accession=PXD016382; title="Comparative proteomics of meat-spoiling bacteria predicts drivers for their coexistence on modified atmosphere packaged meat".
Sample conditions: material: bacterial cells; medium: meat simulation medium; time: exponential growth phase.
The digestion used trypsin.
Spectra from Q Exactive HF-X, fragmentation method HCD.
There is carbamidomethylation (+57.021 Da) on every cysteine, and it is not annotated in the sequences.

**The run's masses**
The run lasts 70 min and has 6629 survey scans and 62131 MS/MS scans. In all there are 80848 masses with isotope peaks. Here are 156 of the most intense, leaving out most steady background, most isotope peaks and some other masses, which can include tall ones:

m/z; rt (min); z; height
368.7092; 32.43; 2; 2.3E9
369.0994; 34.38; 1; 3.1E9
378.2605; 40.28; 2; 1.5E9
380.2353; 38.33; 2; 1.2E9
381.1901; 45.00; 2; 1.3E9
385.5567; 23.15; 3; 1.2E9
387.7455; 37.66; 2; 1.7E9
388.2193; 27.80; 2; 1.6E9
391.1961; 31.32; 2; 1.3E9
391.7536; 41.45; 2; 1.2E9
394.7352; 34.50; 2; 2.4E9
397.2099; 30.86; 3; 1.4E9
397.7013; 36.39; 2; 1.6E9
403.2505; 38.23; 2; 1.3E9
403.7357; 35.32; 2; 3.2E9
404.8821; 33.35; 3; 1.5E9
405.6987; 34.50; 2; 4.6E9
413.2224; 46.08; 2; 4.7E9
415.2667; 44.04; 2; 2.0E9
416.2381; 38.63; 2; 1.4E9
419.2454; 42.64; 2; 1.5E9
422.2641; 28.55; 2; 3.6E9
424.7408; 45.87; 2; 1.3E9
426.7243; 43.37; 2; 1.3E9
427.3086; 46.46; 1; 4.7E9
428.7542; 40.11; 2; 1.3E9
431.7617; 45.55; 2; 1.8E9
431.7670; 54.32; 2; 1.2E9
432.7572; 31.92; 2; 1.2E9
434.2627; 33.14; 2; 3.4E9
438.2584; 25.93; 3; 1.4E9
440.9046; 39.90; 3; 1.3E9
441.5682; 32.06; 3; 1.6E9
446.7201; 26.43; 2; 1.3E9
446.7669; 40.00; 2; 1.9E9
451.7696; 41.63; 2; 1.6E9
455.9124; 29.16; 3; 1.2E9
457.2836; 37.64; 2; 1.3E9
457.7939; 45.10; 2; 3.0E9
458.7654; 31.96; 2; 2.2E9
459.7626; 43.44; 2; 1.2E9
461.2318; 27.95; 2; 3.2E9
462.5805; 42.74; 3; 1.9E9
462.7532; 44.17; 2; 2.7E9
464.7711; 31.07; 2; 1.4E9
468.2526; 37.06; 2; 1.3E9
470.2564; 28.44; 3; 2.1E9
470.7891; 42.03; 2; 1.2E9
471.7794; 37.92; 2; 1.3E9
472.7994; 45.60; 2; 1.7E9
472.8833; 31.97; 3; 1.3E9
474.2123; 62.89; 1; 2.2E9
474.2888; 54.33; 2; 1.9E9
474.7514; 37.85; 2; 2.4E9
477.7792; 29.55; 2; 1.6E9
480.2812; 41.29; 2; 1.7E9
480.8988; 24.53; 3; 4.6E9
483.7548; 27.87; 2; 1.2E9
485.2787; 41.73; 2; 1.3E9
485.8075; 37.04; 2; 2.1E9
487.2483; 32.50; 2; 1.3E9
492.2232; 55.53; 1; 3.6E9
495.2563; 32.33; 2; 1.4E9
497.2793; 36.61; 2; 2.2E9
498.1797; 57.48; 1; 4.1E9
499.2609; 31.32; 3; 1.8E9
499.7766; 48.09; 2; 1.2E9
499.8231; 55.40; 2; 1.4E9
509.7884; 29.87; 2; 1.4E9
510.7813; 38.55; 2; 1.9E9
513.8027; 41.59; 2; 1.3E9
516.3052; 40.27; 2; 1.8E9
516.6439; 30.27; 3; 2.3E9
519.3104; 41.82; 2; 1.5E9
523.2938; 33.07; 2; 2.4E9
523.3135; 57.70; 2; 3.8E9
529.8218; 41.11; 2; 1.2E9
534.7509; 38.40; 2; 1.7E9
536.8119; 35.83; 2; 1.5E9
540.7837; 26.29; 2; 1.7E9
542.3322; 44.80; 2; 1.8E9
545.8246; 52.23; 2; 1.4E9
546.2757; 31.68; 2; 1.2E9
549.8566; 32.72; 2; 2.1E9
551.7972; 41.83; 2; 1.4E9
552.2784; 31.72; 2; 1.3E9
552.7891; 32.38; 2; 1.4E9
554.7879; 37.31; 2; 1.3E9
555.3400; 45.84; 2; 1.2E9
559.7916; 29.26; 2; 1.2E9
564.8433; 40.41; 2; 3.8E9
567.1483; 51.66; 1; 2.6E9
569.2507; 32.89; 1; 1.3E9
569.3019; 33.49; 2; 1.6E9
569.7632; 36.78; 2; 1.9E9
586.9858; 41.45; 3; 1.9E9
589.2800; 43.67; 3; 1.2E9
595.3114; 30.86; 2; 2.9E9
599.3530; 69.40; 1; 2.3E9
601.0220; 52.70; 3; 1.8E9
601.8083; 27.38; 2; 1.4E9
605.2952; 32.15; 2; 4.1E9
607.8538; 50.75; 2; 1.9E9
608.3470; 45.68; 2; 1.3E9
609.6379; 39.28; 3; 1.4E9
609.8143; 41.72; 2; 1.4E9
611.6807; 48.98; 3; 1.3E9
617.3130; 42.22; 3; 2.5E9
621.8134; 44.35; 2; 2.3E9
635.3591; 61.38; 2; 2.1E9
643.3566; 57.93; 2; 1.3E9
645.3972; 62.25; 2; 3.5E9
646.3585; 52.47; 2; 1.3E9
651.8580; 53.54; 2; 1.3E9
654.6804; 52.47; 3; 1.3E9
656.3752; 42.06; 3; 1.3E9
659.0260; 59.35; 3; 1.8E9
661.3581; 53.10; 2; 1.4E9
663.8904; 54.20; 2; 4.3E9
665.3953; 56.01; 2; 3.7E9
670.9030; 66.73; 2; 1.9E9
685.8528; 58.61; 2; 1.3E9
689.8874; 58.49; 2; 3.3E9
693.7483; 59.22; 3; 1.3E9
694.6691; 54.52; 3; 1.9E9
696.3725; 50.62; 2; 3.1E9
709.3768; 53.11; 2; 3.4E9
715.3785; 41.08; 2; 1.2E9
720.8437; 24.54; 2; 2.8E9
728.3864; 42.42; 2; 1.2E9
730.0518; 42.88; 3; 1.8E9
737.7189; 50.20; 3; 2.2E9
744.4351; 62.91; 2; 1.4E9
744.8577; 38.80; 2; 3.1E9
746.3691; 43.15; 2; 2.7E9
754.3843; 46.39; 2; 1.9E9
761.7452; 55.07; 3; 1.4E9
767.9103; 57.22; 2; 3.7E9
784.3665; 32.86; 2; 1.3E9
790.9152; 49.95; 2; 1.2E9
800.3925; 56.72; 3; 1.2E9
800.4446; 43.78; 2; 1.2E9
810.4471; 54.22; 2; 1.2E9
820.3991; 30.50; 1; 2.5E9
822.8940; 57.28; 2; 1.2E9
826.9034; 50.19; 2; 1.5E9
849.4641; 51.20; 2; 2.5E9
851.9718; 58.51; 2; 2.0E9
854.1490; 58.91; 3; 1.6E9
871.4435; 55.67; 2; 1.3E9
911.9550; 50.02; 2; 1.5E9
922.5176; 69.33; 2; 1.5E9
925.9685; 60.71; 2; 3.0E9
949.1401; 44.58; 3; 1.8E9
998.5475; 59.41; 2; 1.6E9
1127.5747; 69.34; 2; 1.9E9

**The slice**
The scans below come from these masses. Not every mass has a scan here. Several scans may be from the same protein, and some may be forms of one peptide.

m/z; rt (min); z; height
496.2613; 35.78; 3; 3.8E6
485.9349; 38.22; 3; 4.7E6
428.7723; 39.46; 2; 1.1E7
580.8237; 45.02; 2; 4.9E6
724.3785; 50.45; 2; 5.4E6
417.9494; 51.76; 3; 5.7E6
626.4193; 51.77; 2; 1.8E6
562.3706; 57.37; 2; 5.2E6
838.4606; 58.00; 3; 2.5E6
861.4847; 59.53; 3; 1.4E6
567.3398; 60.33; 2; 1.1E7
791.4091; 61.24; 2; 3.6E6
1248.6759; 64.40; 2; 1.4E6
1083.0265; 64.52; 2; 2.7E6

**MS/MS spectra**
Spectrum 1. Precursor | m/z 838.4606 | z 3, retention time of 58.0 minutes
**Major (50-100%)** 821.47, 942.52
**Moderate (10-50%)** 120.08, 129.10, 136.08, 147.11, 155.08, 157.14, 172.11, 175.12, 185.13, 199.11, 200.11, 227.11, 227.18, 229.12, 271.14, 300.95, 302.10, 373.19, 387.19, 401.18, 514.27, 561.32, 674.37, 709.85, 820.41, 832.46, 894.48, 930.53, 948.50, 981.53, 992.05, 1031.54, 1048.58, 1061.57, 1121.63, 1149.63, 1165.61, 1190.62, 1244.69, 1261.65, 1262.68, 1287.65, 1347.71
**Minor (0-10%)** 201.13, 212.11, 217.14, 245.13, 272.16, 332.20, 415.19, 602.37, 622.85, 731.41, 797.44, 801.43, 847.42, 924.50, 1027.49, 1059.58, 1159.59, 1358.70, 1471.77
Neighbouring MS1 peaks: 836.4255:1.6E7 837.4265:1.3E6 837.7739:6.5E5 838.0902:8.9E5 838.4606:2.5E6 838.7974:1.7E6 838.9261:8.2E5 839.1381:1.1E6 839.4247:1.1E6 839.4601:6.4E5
Fragment matches: [(175.12, "y(1)"), (602.37, "y(5)"), (731.41, "y(6)"), (894.48, "y(7)"), (1031.54, "y(8)"), (1159.59, "y(9)"), (1287.65, "y(10)"), (1358.70, "y(11)"), (1471.77, "y(12)"), (942.52, "y(16)^2"), (992.05, "y(17)^2"), (1048.58, "y(18)^2"), (200.11, "b(2)"), (271.14, "b(3)"), (401.18, "b(4)-NH3"), (514.27, "b(5)-NH3"), (172.11, "a(2)"), (832.46, "p-H2O^3"), (332.20, "int AFL"), (120.08, "Imm-F"), (136.08, "Imm-Y")]
Possible identities:
#1 QAAFLVPTTILAQQHYESLVQR (90%)
Probable co-eluting peptide: ADDLAEMDLEIELAK (2+, m/z 838.42): y(1) 147.11, b(3) 302.10, b(4) 415.19, y(8) 930.53, y(11) 1261.65

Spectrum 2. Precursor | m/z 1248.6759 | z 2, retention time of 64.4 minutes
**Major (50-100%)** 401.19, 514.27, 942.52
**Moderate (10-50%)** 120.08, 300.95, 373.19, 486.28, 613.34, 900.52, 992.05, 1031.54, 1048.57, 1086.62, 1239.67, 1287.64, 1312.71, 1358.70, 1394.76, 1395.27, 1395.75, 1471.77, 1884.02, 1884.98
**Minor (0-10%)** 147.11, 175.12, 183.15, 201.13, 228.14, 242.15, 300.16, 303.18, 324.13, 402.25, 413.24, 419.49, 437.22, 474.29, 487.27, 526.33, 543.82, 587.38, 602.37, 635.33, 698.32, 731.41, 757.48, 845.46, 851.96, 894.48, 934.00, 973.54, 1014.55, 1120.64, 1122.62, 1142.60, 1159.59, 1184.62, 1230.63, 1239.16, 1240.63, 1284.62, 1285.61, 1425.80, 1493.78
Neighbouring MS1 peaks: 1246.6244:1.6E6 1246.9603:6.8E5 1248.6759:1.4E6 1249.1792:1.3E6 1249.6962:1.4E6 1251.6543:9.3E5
Relative to scan 1, this peptide measures about 17.02 Da lighter. Shared peaks include scan 1's y(7), y(8), y(9), y(10), y(11), y(12), y(16)^2 and y(17)^2.
Fragment matches: [(175.12, "y(1)"), (303.18, "y(2)"), (402.25, "y(3)"), (602.37, "y(5)"), (731.41, "y(6)"), (894.48, "y(7)"), (1031.54, "y(8)"), (1159.59, "y(9)"), (1287.64, "y(10)"), (1358.70, "y(11)"), (1471.77, "y(12)"), (1884.02, "y(16)"), (942.52, "y(16)^2"), (992.05, "y(17)^2"), (401.19, "b(4)"), (514.27, "b(5)"), (613.34, "b(6)"), (934.00, "y(16)-NH3^2"), (1120.64, "b(11)-H2O"), (373.19, "a(4)"), (486.28, "a(5)"), (1239.67, "p-H2O^2"), (201.13, "int SL"), (228.14, "int VQ"), (300.16, "int PTT"), (413.24, "int PTTI"), (526.33, "int PTTIL"), (120.08, "Imm-F")]
Possible identities:
#1 (pyro)-QAAFLVPTTILAQQHYESLVQR (90%)

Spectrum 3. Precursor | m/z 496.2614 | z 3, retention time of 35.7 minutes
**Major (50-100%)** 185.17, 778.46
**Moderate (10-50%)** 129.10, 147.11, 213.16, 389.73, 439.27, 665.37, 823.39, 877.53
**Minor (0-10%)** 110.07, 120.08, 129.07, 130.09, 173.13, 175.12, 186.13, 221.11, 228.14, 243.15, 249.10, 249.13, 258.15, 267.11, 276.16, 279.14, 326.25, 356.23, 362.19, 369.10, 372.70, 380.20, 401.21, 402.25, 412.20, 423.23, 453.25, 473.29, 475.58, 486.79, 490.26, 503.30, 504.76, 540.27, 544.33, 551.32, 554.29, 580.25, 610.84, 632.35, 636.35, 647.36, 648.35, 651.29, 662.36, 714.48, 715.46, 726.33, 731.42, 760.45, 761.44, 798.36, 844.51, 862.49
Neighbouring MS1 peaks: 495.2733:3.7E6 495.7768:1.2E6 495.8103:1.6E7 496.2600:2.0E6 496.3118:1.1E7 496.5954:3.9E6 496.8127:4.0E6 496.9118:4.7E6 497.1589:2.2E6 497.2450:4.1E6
Fragment matches: [(175.12, "y(1)"), (540.27, "y(4)"), (726.33, "y(6)"), (823.39, "y(7)"), (412.20, "y(7)^2"), (504.76, "y(9)^2"), (554.29, "y(10)^2"), (610.84, "y(11)^2"), (453.25, "y(12)^3"), (267.11, "b(2)"), (380.20, "b(3)"), (761.44, "b(7)"), (249.10, "b(2)-H2O"), (362.19, "b(3)-H2O"), (647.36, "b(6)-NH3"), (401.21, "b(8)-NH3^2"), (490.26, "p-H2O^3"), (110.07, "Imm-H"), (120.08, "Imm-F")]
Possible identities:
#1 EHLVGKPGEFSMR (99%)
Probable co-eluting peptide: HEQNAAFM(ox)AAGIGR (3+, m/z 496.91): y(4) 402.25, y(5) 473.29, y(6) 544.33, b(5) 580.25, b(6) 651.29, b(7) 798.36

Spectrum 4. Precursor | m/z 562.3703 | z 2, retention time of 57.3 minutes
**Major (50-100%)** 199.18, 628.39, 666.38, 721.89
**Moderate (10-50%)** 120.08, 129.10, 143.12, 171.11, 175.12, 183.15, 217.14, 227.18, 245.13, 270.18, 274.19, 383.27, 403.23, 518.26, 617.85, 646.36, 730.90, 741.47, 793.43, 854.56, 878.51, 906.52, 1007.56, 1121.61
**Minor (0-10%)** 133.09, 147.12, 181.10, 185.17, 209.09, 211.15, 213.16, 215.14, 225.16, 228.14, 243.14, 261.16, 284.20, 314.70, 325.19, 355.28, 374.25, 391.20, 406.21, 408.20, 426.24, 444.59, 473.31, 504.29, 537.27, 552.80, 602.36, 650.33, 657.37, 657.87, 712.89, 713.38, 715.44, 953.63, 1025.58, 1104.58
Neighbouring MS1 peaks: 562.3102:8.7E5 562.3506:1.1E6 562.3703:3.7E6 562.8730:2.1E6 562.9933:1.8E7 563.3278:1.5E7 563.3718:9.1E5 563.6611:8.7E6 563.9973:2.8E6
Fragment matches: [(175.12, "y(1)"), (274.19, "y(2)"), (628.39, "y(6)"), (314.70, "y(6)^2"), (741.47, "y(7)"), (854.56, "y(8)"), (953.63, "y(9)"), (171.11, "b(2)"), (270.18, "b(3)"), (383.27, "b(4)"), (143.12, "a(2)"), (355.28, "a(4)")]
Possible identities:
#1 GIVIIPLSGVR (99%)
Probable co-eluting peptide: LIEPLNTLFKDEVR (3+, m/z 562.99): b(2) 227.18, y(3) 403.23, y(4) 518.26, y(5) 646.36, y(6) 793.43, y(7) 906.52, y(8) 1007.56, y(9) 1121.61

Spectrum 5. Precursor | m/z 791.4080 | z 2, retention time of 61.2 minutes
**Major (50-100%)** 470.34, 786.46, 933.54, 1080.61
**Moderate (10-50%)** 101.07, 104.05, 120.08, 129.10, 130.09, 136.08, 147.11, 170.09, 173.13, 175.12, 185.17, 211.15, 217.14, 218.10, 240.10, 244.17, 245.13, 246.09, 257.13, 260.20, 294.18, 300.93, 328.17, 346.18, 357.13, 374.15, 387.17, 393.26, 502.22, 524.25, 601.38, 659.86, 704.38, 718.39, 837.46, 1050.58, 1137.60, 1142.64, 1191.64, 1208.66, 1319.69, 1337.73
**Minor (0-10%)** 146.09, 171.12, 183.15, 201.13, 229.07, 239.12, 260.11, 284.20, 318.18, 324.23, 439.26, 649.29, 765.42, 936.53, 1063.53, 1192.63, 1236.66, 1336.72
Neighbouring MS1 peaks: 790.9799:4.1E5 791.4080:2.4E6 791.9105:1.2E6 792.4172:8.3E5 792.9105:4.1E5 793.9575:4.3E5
Fragment matches: [(147.11, "y(1)"), (260.20, "y(2)"), (470.34, "y(4)"), (601.38, "y(5)"), (786.46, "y(7)"), (933.54, "y(8)"), (1080.61, "y(9)"), (1208.66, "y(10)"), (1336.72, "y(11)"), (246.09, "b(2)"), (374.15, "b(3)"), (502.22, "b(4)"), (649.29, "b(5)"), (129.10, "y(1)-H2O"), (130.09, "y(1)-NH3"), (1191.64, "y(10)-NH3"), (1319.69, "y(11)-NH3"), (229.07, "b(2)-NH3"), (357.13, "b(3)-NH3"), (218.10, "a(2)"), (183.15, "int PL-CO"), (211.15, "int PL"), (257.13, "int QQ"), (260.11, "int MQ"), (324.23, "int PLL"), (101.07, "Imm-Q"), (104.05, "Imm-M"), (120.08, "Imm-F")]
Possible identities:
#1 NMQQFFGQMPLLK (99%)
Probable co-eluting peptide: MITVSNVSLLFSDR (2+, m/z 791.43): y(1) 175.12, b(2) 245.13, b(3) 346.18, y(4) 524.25, y(7) 837.46, y(8) 936.53, y(9) 1050.58, y(10) 1137.60, y(12) 1337.73

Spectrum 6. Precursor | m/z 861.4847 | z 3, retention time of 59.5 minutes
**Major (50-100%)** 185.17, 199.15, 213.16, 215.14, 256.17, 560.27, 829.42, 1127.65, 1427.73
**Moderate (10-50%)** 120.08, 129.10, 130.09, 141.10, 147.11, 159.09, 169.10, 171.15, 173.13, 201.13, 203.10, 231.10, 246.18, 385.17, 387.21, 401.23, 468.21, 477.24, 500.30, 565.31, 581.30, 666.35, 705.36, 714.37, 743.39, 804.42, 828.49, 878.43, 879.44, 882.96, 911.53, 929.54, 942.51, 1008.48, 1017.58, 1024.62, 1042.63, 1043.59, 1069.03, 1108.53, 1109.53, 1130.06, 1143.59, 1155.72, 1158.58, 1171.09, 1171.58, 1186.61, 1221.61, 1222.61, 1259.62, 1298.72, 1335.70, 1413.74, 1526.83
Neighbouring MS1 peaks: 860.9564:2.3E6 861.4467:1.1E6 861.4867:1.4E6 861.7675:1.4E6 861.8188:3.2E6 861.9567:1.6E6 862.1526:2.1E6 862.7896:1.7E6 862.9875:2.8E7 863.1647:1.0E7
Fragment matches: [(147.11, "y(1)"), (565.31, "y(5)"), (666.35, "y(6)"), (829.42, "y(7)"), (942.51, "y(8)"), (1158.58, "y(10)"), (1259.62, "y(11)"), (1427.73, "y(13)"), (714.37, "y(13)^2"), (201.13, "b(2)"), (828.49, "b(8)"), (929.54, "b(9)"), (1042.63, "b(10)"), (1155.72, "b(11)"), (129.10, "y(1)-H2O"), (130.09, "y(1)-NH3"), (705.36, "y(13)-H2O^2"), (911.53, "b(9)-H2O"), (1024.62, "b(10)-H2O"), (173.13, "a(2)"), (385.17, "int PATD")]
Possible identities:
#1 SIASIDKITILPATDTIYTSSMLK (99%)
Probable co-eluting peptide: GVVMILTEMNQMQVK (2+, m/z 860.95): y(2) 246.18, b(3) 256.17, b(4) 387.21, b(5) 500.30, y(7) 878.43, y(9) 1108.53, y(10) 1221.61

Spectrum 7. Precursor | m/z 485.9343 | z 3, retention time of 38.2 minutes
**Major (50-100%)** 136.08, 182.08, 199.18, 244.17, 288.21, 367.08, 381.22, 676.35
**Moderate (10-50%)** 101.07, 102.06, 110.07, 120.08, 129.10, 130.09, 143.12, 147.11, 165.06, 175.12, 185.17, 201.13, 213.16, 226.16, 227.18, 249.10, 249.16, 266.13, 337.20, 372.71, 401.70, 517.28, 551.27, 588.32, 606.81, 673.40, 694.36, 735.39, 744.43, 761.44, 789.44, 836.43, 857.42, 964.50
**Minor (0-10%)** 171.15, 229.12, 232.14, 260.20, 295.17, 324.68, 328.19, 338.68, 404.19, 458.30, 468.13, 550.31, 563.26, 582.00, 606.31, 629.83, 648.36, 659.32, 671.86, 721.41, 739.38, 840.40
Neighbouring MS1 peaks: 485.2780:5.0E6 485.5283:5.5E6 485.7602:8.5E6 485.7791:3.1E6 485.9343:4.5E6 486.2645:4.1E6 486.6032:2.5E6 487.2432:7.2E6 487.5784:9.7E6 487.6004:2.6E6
Fragment matches: [(175.12, "y(1)"), (288.21, "y(2)"), (517.28, "y(4)"), (588.32, "y(5)"), (735.39, "y(6)"), (836.43, "y(7)"), (964.50, "y(8)"), (671.86, "y(11)^2"), (227.18, "b(2)"), (721.41, "b(6)"), (606.31, "y(10)-H2O^2"), (199.18, "a(2)"), (101.07, "Imm-Q"), (110.07, "Imm-H"), (120.08, "Imm-F"), (606.81, "y(10)-H2O^2 13C")]
Possible identities:
#1 ILQHQTFANDLR (99%)

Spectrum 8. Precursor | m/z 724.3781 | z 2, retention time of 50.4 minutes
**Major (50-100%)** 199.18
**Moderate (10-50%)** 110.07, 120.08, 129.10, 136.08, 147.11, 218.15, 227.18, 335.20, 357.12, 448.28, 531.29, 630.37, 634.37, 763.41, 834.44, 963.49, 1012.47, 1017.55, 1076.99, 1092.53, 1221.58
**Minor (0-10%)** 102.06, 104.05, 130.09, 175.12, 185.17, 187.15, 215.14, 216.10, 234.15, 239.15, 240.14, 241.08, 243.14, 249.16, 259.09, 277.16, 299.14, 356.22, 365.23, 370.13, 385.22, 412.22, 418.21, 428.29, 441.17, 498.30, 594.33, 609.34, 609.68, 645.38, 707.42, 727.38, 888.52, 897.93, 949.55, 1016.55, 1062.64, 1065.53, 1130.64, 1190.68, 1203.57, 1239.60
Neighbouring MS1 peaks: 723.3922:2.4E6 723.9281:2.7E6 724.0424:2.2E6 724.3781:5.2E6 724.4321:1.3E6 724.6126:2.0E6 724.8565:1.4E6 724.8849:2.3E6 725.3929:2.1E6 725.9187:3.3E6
Fragment matches: [(147.11, "y(1)"), (234.15, "y(2)"), (335.20, "y(3)"), (448.28, "y(4)"), (634.37, "y(5)"), (763.41, "y(6)"), (834.44, "y(7)"), (963.49, "y(8)"), (1092.53, "y(9)"), (1221.58, "y(10)"), (227.18, "b(2)"), (356.22, "b(3)"), (129.10, "y(1)-H2O"), (130.09, "y(1)-NH3"), (1203.57, "y(10)-H2O"), (199.18, "a(2)"), (187.15, "int IT-CO"), (215.14, "int IT"), (241.08, "int EE-H2O"), (243.14, "int IE"), (259.09, "int EE"), (102.06, "Imm-E")]
Possible identities:
#1 LIEEEAEWITSK (99%)

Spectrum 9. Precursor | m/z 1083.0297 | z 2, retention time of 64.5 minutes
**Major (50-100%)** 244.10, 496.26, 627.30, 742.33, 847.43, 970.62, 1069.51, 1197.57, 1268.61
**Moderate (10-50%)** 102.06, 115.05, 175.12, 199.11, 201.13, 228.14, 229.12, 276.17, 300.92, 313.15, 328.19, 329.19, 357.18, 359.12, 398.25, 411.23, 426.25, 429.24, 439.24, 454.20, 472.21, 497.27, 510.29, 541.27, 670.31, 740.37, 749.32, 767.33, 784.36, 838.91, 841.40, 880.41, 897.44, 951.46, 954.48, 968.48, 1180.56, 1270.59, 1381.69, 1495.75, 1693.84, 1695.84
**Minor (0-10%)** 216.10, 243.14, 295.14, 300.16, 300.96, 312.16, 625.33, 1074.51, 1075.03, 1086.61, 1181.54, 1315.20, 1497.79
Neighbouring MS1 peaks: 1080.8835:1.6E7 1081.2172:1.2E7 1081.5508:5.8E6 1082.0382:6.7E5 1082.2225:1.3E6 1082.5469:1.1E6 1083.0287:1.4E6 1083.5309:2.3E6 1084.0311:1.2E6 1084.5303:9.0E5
Fragment matches: [(175.12, "y(1)"), (276.17, "y(2)"), (439.24, "y(3)"), (496.26, "y(4)"), (627.30, "y(5)"), (742.33, "y(6)"), (841.40, "y(7)"), (954.48, "y(8)"), (1069.51, "y(9)"), (1197.57, "y(10)"), (1268.61, "y(11)"), (1381.69, "y(12)"), (1495.75, "y(13)"), (1693.84, "y(15)"), (847.43, "y(15)^2"), (115.05, "b(2)"), (244.10, "b(3)"), (357.18, "b(4)"), (472.21, "b(5)"), (670.31, "b(7)"), (784.36, "b(8)"), (897.44, "b(9)"), (968.48, "b(10)"), (838.91, "y(15)-NH3^2"), (454.20, "b(5)-H2O"), (767.33, "b(8)-NH3"), (880.41, "b(9)-NH3"), (951.46, "b(10)-NH3"), (216.10, "a(3)"), (329.19, "a(4)"), (1074.51, "p-NH3^2"), (199.11, "int PT"), (201.13, "int LD-CO"), (228.14, "int NL"), (229.12, "int LD"), (243.14, "int EL"), (295.14, "int PTN-H2O"), (300.16, "int GEL"), (313.15, "int PTN"), (328.19, "int DLV"), (102.06, "Imm-E")]
Possible identities:
#1 GGELDPTNLAQDLVDMGYTR (99%)

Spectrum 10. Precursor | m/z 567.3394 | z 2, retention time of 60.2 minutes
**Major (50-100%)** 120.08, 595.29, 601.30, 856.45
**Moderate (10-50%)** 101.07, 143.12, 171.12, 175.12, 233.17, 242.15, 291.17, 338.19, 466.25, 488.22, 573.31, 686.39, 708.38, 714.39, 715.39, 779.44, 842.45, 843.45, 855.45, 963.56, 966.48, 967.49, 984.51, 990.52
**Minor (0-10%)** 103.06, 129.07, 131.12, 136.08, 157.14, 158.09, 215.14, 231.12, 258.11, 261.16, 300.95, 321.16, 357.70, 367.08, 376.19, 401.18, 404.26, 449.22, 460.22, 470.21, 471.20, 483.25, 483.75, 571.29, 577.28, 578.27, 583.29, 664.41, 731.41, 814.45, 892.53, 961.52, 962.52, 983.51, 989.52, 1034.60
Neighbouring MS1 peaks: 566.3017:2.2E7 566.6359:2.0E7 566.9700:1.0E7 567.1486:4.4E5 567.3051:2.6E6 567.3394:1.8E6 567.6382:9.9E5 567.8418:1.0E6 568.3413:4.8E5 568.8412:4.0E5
Fragment matches: [(291.17, "y(3)"), (404.26, "y(4)"), (664.41, "y(6)"), (779.44, "y(7)"), (892.53, "y(8)"), (963.56, "y(9)"), (1034.60, "y(10)"), (171.12, "b(2)"), (242.15, "b(3)"), (143.12, "a(2)"), (376.19, "int LDF"), (120.08, "Imm-F")]
Possible identities:
#1 VAALDFLLSGK (99%)
Probable co-eluting peptide: RDESILQFIEQYR (3+, m/z 566.30): y(1) 175.12, y(2) 338.19, b(3) 401.18, y(3) 466.25, b(4) 488.22, y(4) 595.29, b(5) 601.30, y(5) 708.38, b(6) 714.39, b(7) 842.45, y(6) 855.45, y(7) 983.51, b(8) 989.52

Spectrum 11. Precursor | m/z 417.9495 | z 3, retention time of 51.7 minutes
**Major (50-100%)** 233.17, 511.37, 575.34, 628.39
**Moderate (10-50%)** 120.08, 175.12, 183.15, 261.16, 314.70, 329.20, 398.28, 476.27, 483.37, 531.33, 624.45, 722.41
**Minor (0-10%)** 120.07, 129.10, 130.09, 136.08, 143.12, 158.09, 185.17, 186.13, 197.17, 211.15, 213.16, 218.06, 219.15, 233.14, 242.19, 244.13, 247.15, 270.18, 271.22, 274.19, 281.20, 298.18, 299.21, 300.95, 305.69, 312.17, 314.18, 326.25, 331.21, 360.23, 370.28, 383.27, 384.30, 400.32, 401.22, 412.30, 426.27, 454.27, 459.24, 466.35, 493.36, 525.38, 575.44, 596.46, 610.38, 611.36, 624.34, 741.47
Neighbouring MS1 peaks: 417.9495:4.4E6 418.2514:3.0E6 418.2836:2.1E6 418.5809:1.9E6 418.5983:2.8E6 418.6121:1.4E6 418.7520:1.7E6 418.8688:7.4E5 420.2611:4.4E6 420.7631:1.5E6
Against scan 4, this peptide measures about 128.10 Da heavier. The peaks in common include that scan's y(1), y(2), y(6), y(6)^2 and y(7). Moved by the same mass: scan 4's b(2) to 299.21 (b(3) here), b(3) to 398.28 (b(4) here), b(4) to 511.37 (b(5) here).
Fragment matches: [(175.12, "y(1)"), (274.19, "y(2)"), (331.21, "y(3)"), (531.33, "y(5)"), (628.39, "y(6)"), (314.70, "y(6)^2"), (741.47, "y(7)"), (186.13, "b(2)"), (299.21, "b(3)"), (398.28, "b(4)"), (511.37, "b(5)"), (624.45, "b(6)"), (158.09, "y(1)-NH3"), (314.18, "y(3)-NH3"), (401.22, "y(4)-NH3"), (610.38, "y(6)-H2O"), (611.36, "y(6)-NH3"), (305.69, "y(6)-H2O^2"), (281.20, "b(3)-H2O"), (493.36, "b(5)-H2O"), (271.22, "a(3)"), (370.28, "a(4)"), (483.37, "a(5)"), (596.46, "a(6)"), (183.15, "int IP-CO"), (185.17, "int IV-CO"), (211.15, "int IP"), (213.16, "int IV"), (244.13, "int SGV"), (270.18, "int GIV"), (298.18, "int PLS"), (326.25, "int IVI"), (383.27, "int GIVI"), (454.27, "int PLSGV")]
Possible identities:
#1 KGIVIIPLSGVR (99%)

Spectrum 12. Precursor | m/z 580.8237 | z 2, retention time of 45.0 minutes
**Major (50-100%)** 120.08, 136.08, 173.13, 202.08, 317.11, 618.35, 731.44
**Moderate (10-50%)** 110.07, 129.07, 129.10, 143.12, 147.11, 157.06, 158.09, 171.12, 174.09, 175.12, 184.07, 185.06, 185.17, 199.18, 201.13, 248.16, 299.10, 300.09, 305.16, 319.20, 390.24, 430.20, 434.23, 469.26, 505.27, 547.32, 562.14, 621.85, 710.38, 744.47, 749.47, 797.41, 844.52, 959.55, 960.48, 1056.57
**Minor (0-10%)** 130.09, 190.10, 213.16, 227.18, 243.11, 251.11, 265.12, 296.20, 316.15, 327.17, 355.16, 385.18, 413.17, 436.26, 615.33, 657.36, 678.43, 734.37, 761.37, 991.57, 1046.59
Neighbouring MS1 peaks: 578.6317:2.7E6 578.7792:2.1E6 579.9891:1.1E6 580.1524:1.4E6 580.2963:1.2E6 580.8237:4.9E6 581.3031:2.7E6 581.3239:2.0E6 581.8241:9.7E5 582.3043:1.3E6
Fragment matches: [(147.11, "y(1)"), (248.16, "y(2)"), (319.20, "y(3)"), (390.24, "y(4)"), (505.27, "y(5)"), (618.35, "y(6)"), (731.44, "y(7)"), (844.52, "y(8)"), (959.55, "y(9)"), (1046.59, "y(10)"), (202.08, "b(2)"), (317.11, "b(3)"), (430.20, "b(4)"), (129.10, "y(1)-H2O"), (130.09, "y(1)-NH3"), (184.07, "b(2)-H2O"), (185.06, "b(2)-NH3"), (299.10, "b(3)-H2O"), (300.09, "b(3)-NH3"), (413.17, "b(4)-NH3"), (174.09, "a(2)"), (199.18, "int LI-CO"), (227.18, "int LI"), (316.15, "int SDL")]
Possible identities:
#1 NSDLILDAATK (90%)
Probable co-eluting peptide: SLYSYIGTEK (2+, m/z 580.80): b(2) 201.13, y(4) 434.23, y(5) 547.32, y(6) 710.38, y(7) 797.41, y(8) 960.48

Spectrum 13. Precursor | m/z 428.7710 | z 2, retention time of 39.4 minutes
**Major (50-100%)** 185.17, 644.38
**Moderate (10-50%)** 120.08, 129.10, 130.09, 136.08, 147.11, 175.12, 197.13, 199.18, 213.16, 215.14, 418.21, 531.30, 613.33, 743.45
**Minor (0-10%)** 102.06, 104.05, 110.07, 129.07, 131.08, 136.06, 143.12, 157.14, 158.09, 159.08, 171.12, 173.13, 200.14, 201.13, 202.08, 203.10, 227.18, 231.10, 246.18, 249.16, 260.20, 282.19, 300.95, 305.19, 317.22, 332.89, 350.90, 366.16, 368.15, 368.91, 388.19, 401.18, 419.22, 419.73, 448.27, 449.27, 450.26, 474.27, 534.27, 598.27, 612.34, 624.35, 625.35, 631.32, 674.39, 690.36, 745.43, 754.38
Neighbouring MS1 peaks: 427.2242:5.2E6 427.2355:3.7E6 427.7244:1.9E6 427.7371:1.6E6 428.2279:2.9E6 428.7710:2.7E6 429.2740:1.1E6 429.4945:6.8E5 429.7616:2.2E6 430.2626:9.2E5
Fragment matches: [(175.12, "y(1)"), (418.21, "y(3)"), (531.30, "y(4)"), (644.38, "y(5)"), (743.45, "y(6)"), (213.16, "b(2)"), (158.09, "y(1)-NH3"), (401.18, "y(3)-NH3"), (185.17, "a(2)"), (199.18, "int II-CO"), (227.18, "int II"), (102.06, "Imm-E")]
Possible identities:
#1 IVIINER (99%)

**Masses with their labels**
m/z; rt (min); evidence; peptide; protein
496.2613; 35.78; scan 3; EHLVGKPGEFSMR; mfd
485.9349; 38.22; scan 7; ILQHQTFANDLR; mfd
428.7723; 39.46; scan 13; IVIINER; mfd
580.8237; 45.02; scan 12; NSDLILDAATK; mfd
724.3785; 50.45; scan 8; LIEEEAEWITSK; mfd
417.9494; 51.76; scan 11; KGIVIIPLSGVR; mfd
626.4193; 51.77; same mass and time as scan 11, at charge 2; KGIVIIPLSGVR; mfd
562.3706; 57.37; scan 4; GIVIIPLSGVR; mfd
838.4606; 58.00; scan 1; QAAFLVPTTILAQQHYESLVQR; mfd
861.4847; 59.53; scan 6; SIASIDKITILPATDTIYTSSMLK; mfd
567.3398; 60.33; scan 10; VAALDFLLSGK; mfd
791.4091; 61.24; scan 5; NMQQFFGQMPLLK; mfd
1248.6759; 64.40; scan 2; (pyro)-QAAFLVPTTILAQQHYESLVQR; mfd
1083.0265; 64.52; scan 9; GGELDPTNLAQDLVDMGYTR; mfd

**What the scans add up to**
- Scans 1, 2, 3, 4, 5, 6, 7, 8, 9, 10, 11, 12 and 13: 12 peptides of Transcription-repair-coupling factor (mfd, A0AAW9JMN0). These scans cover residues 103-125, 144-176, 213-236, 249-259, 321-332, 338-349, 384-396, 464-470 and 672-693 of its 1177 residues.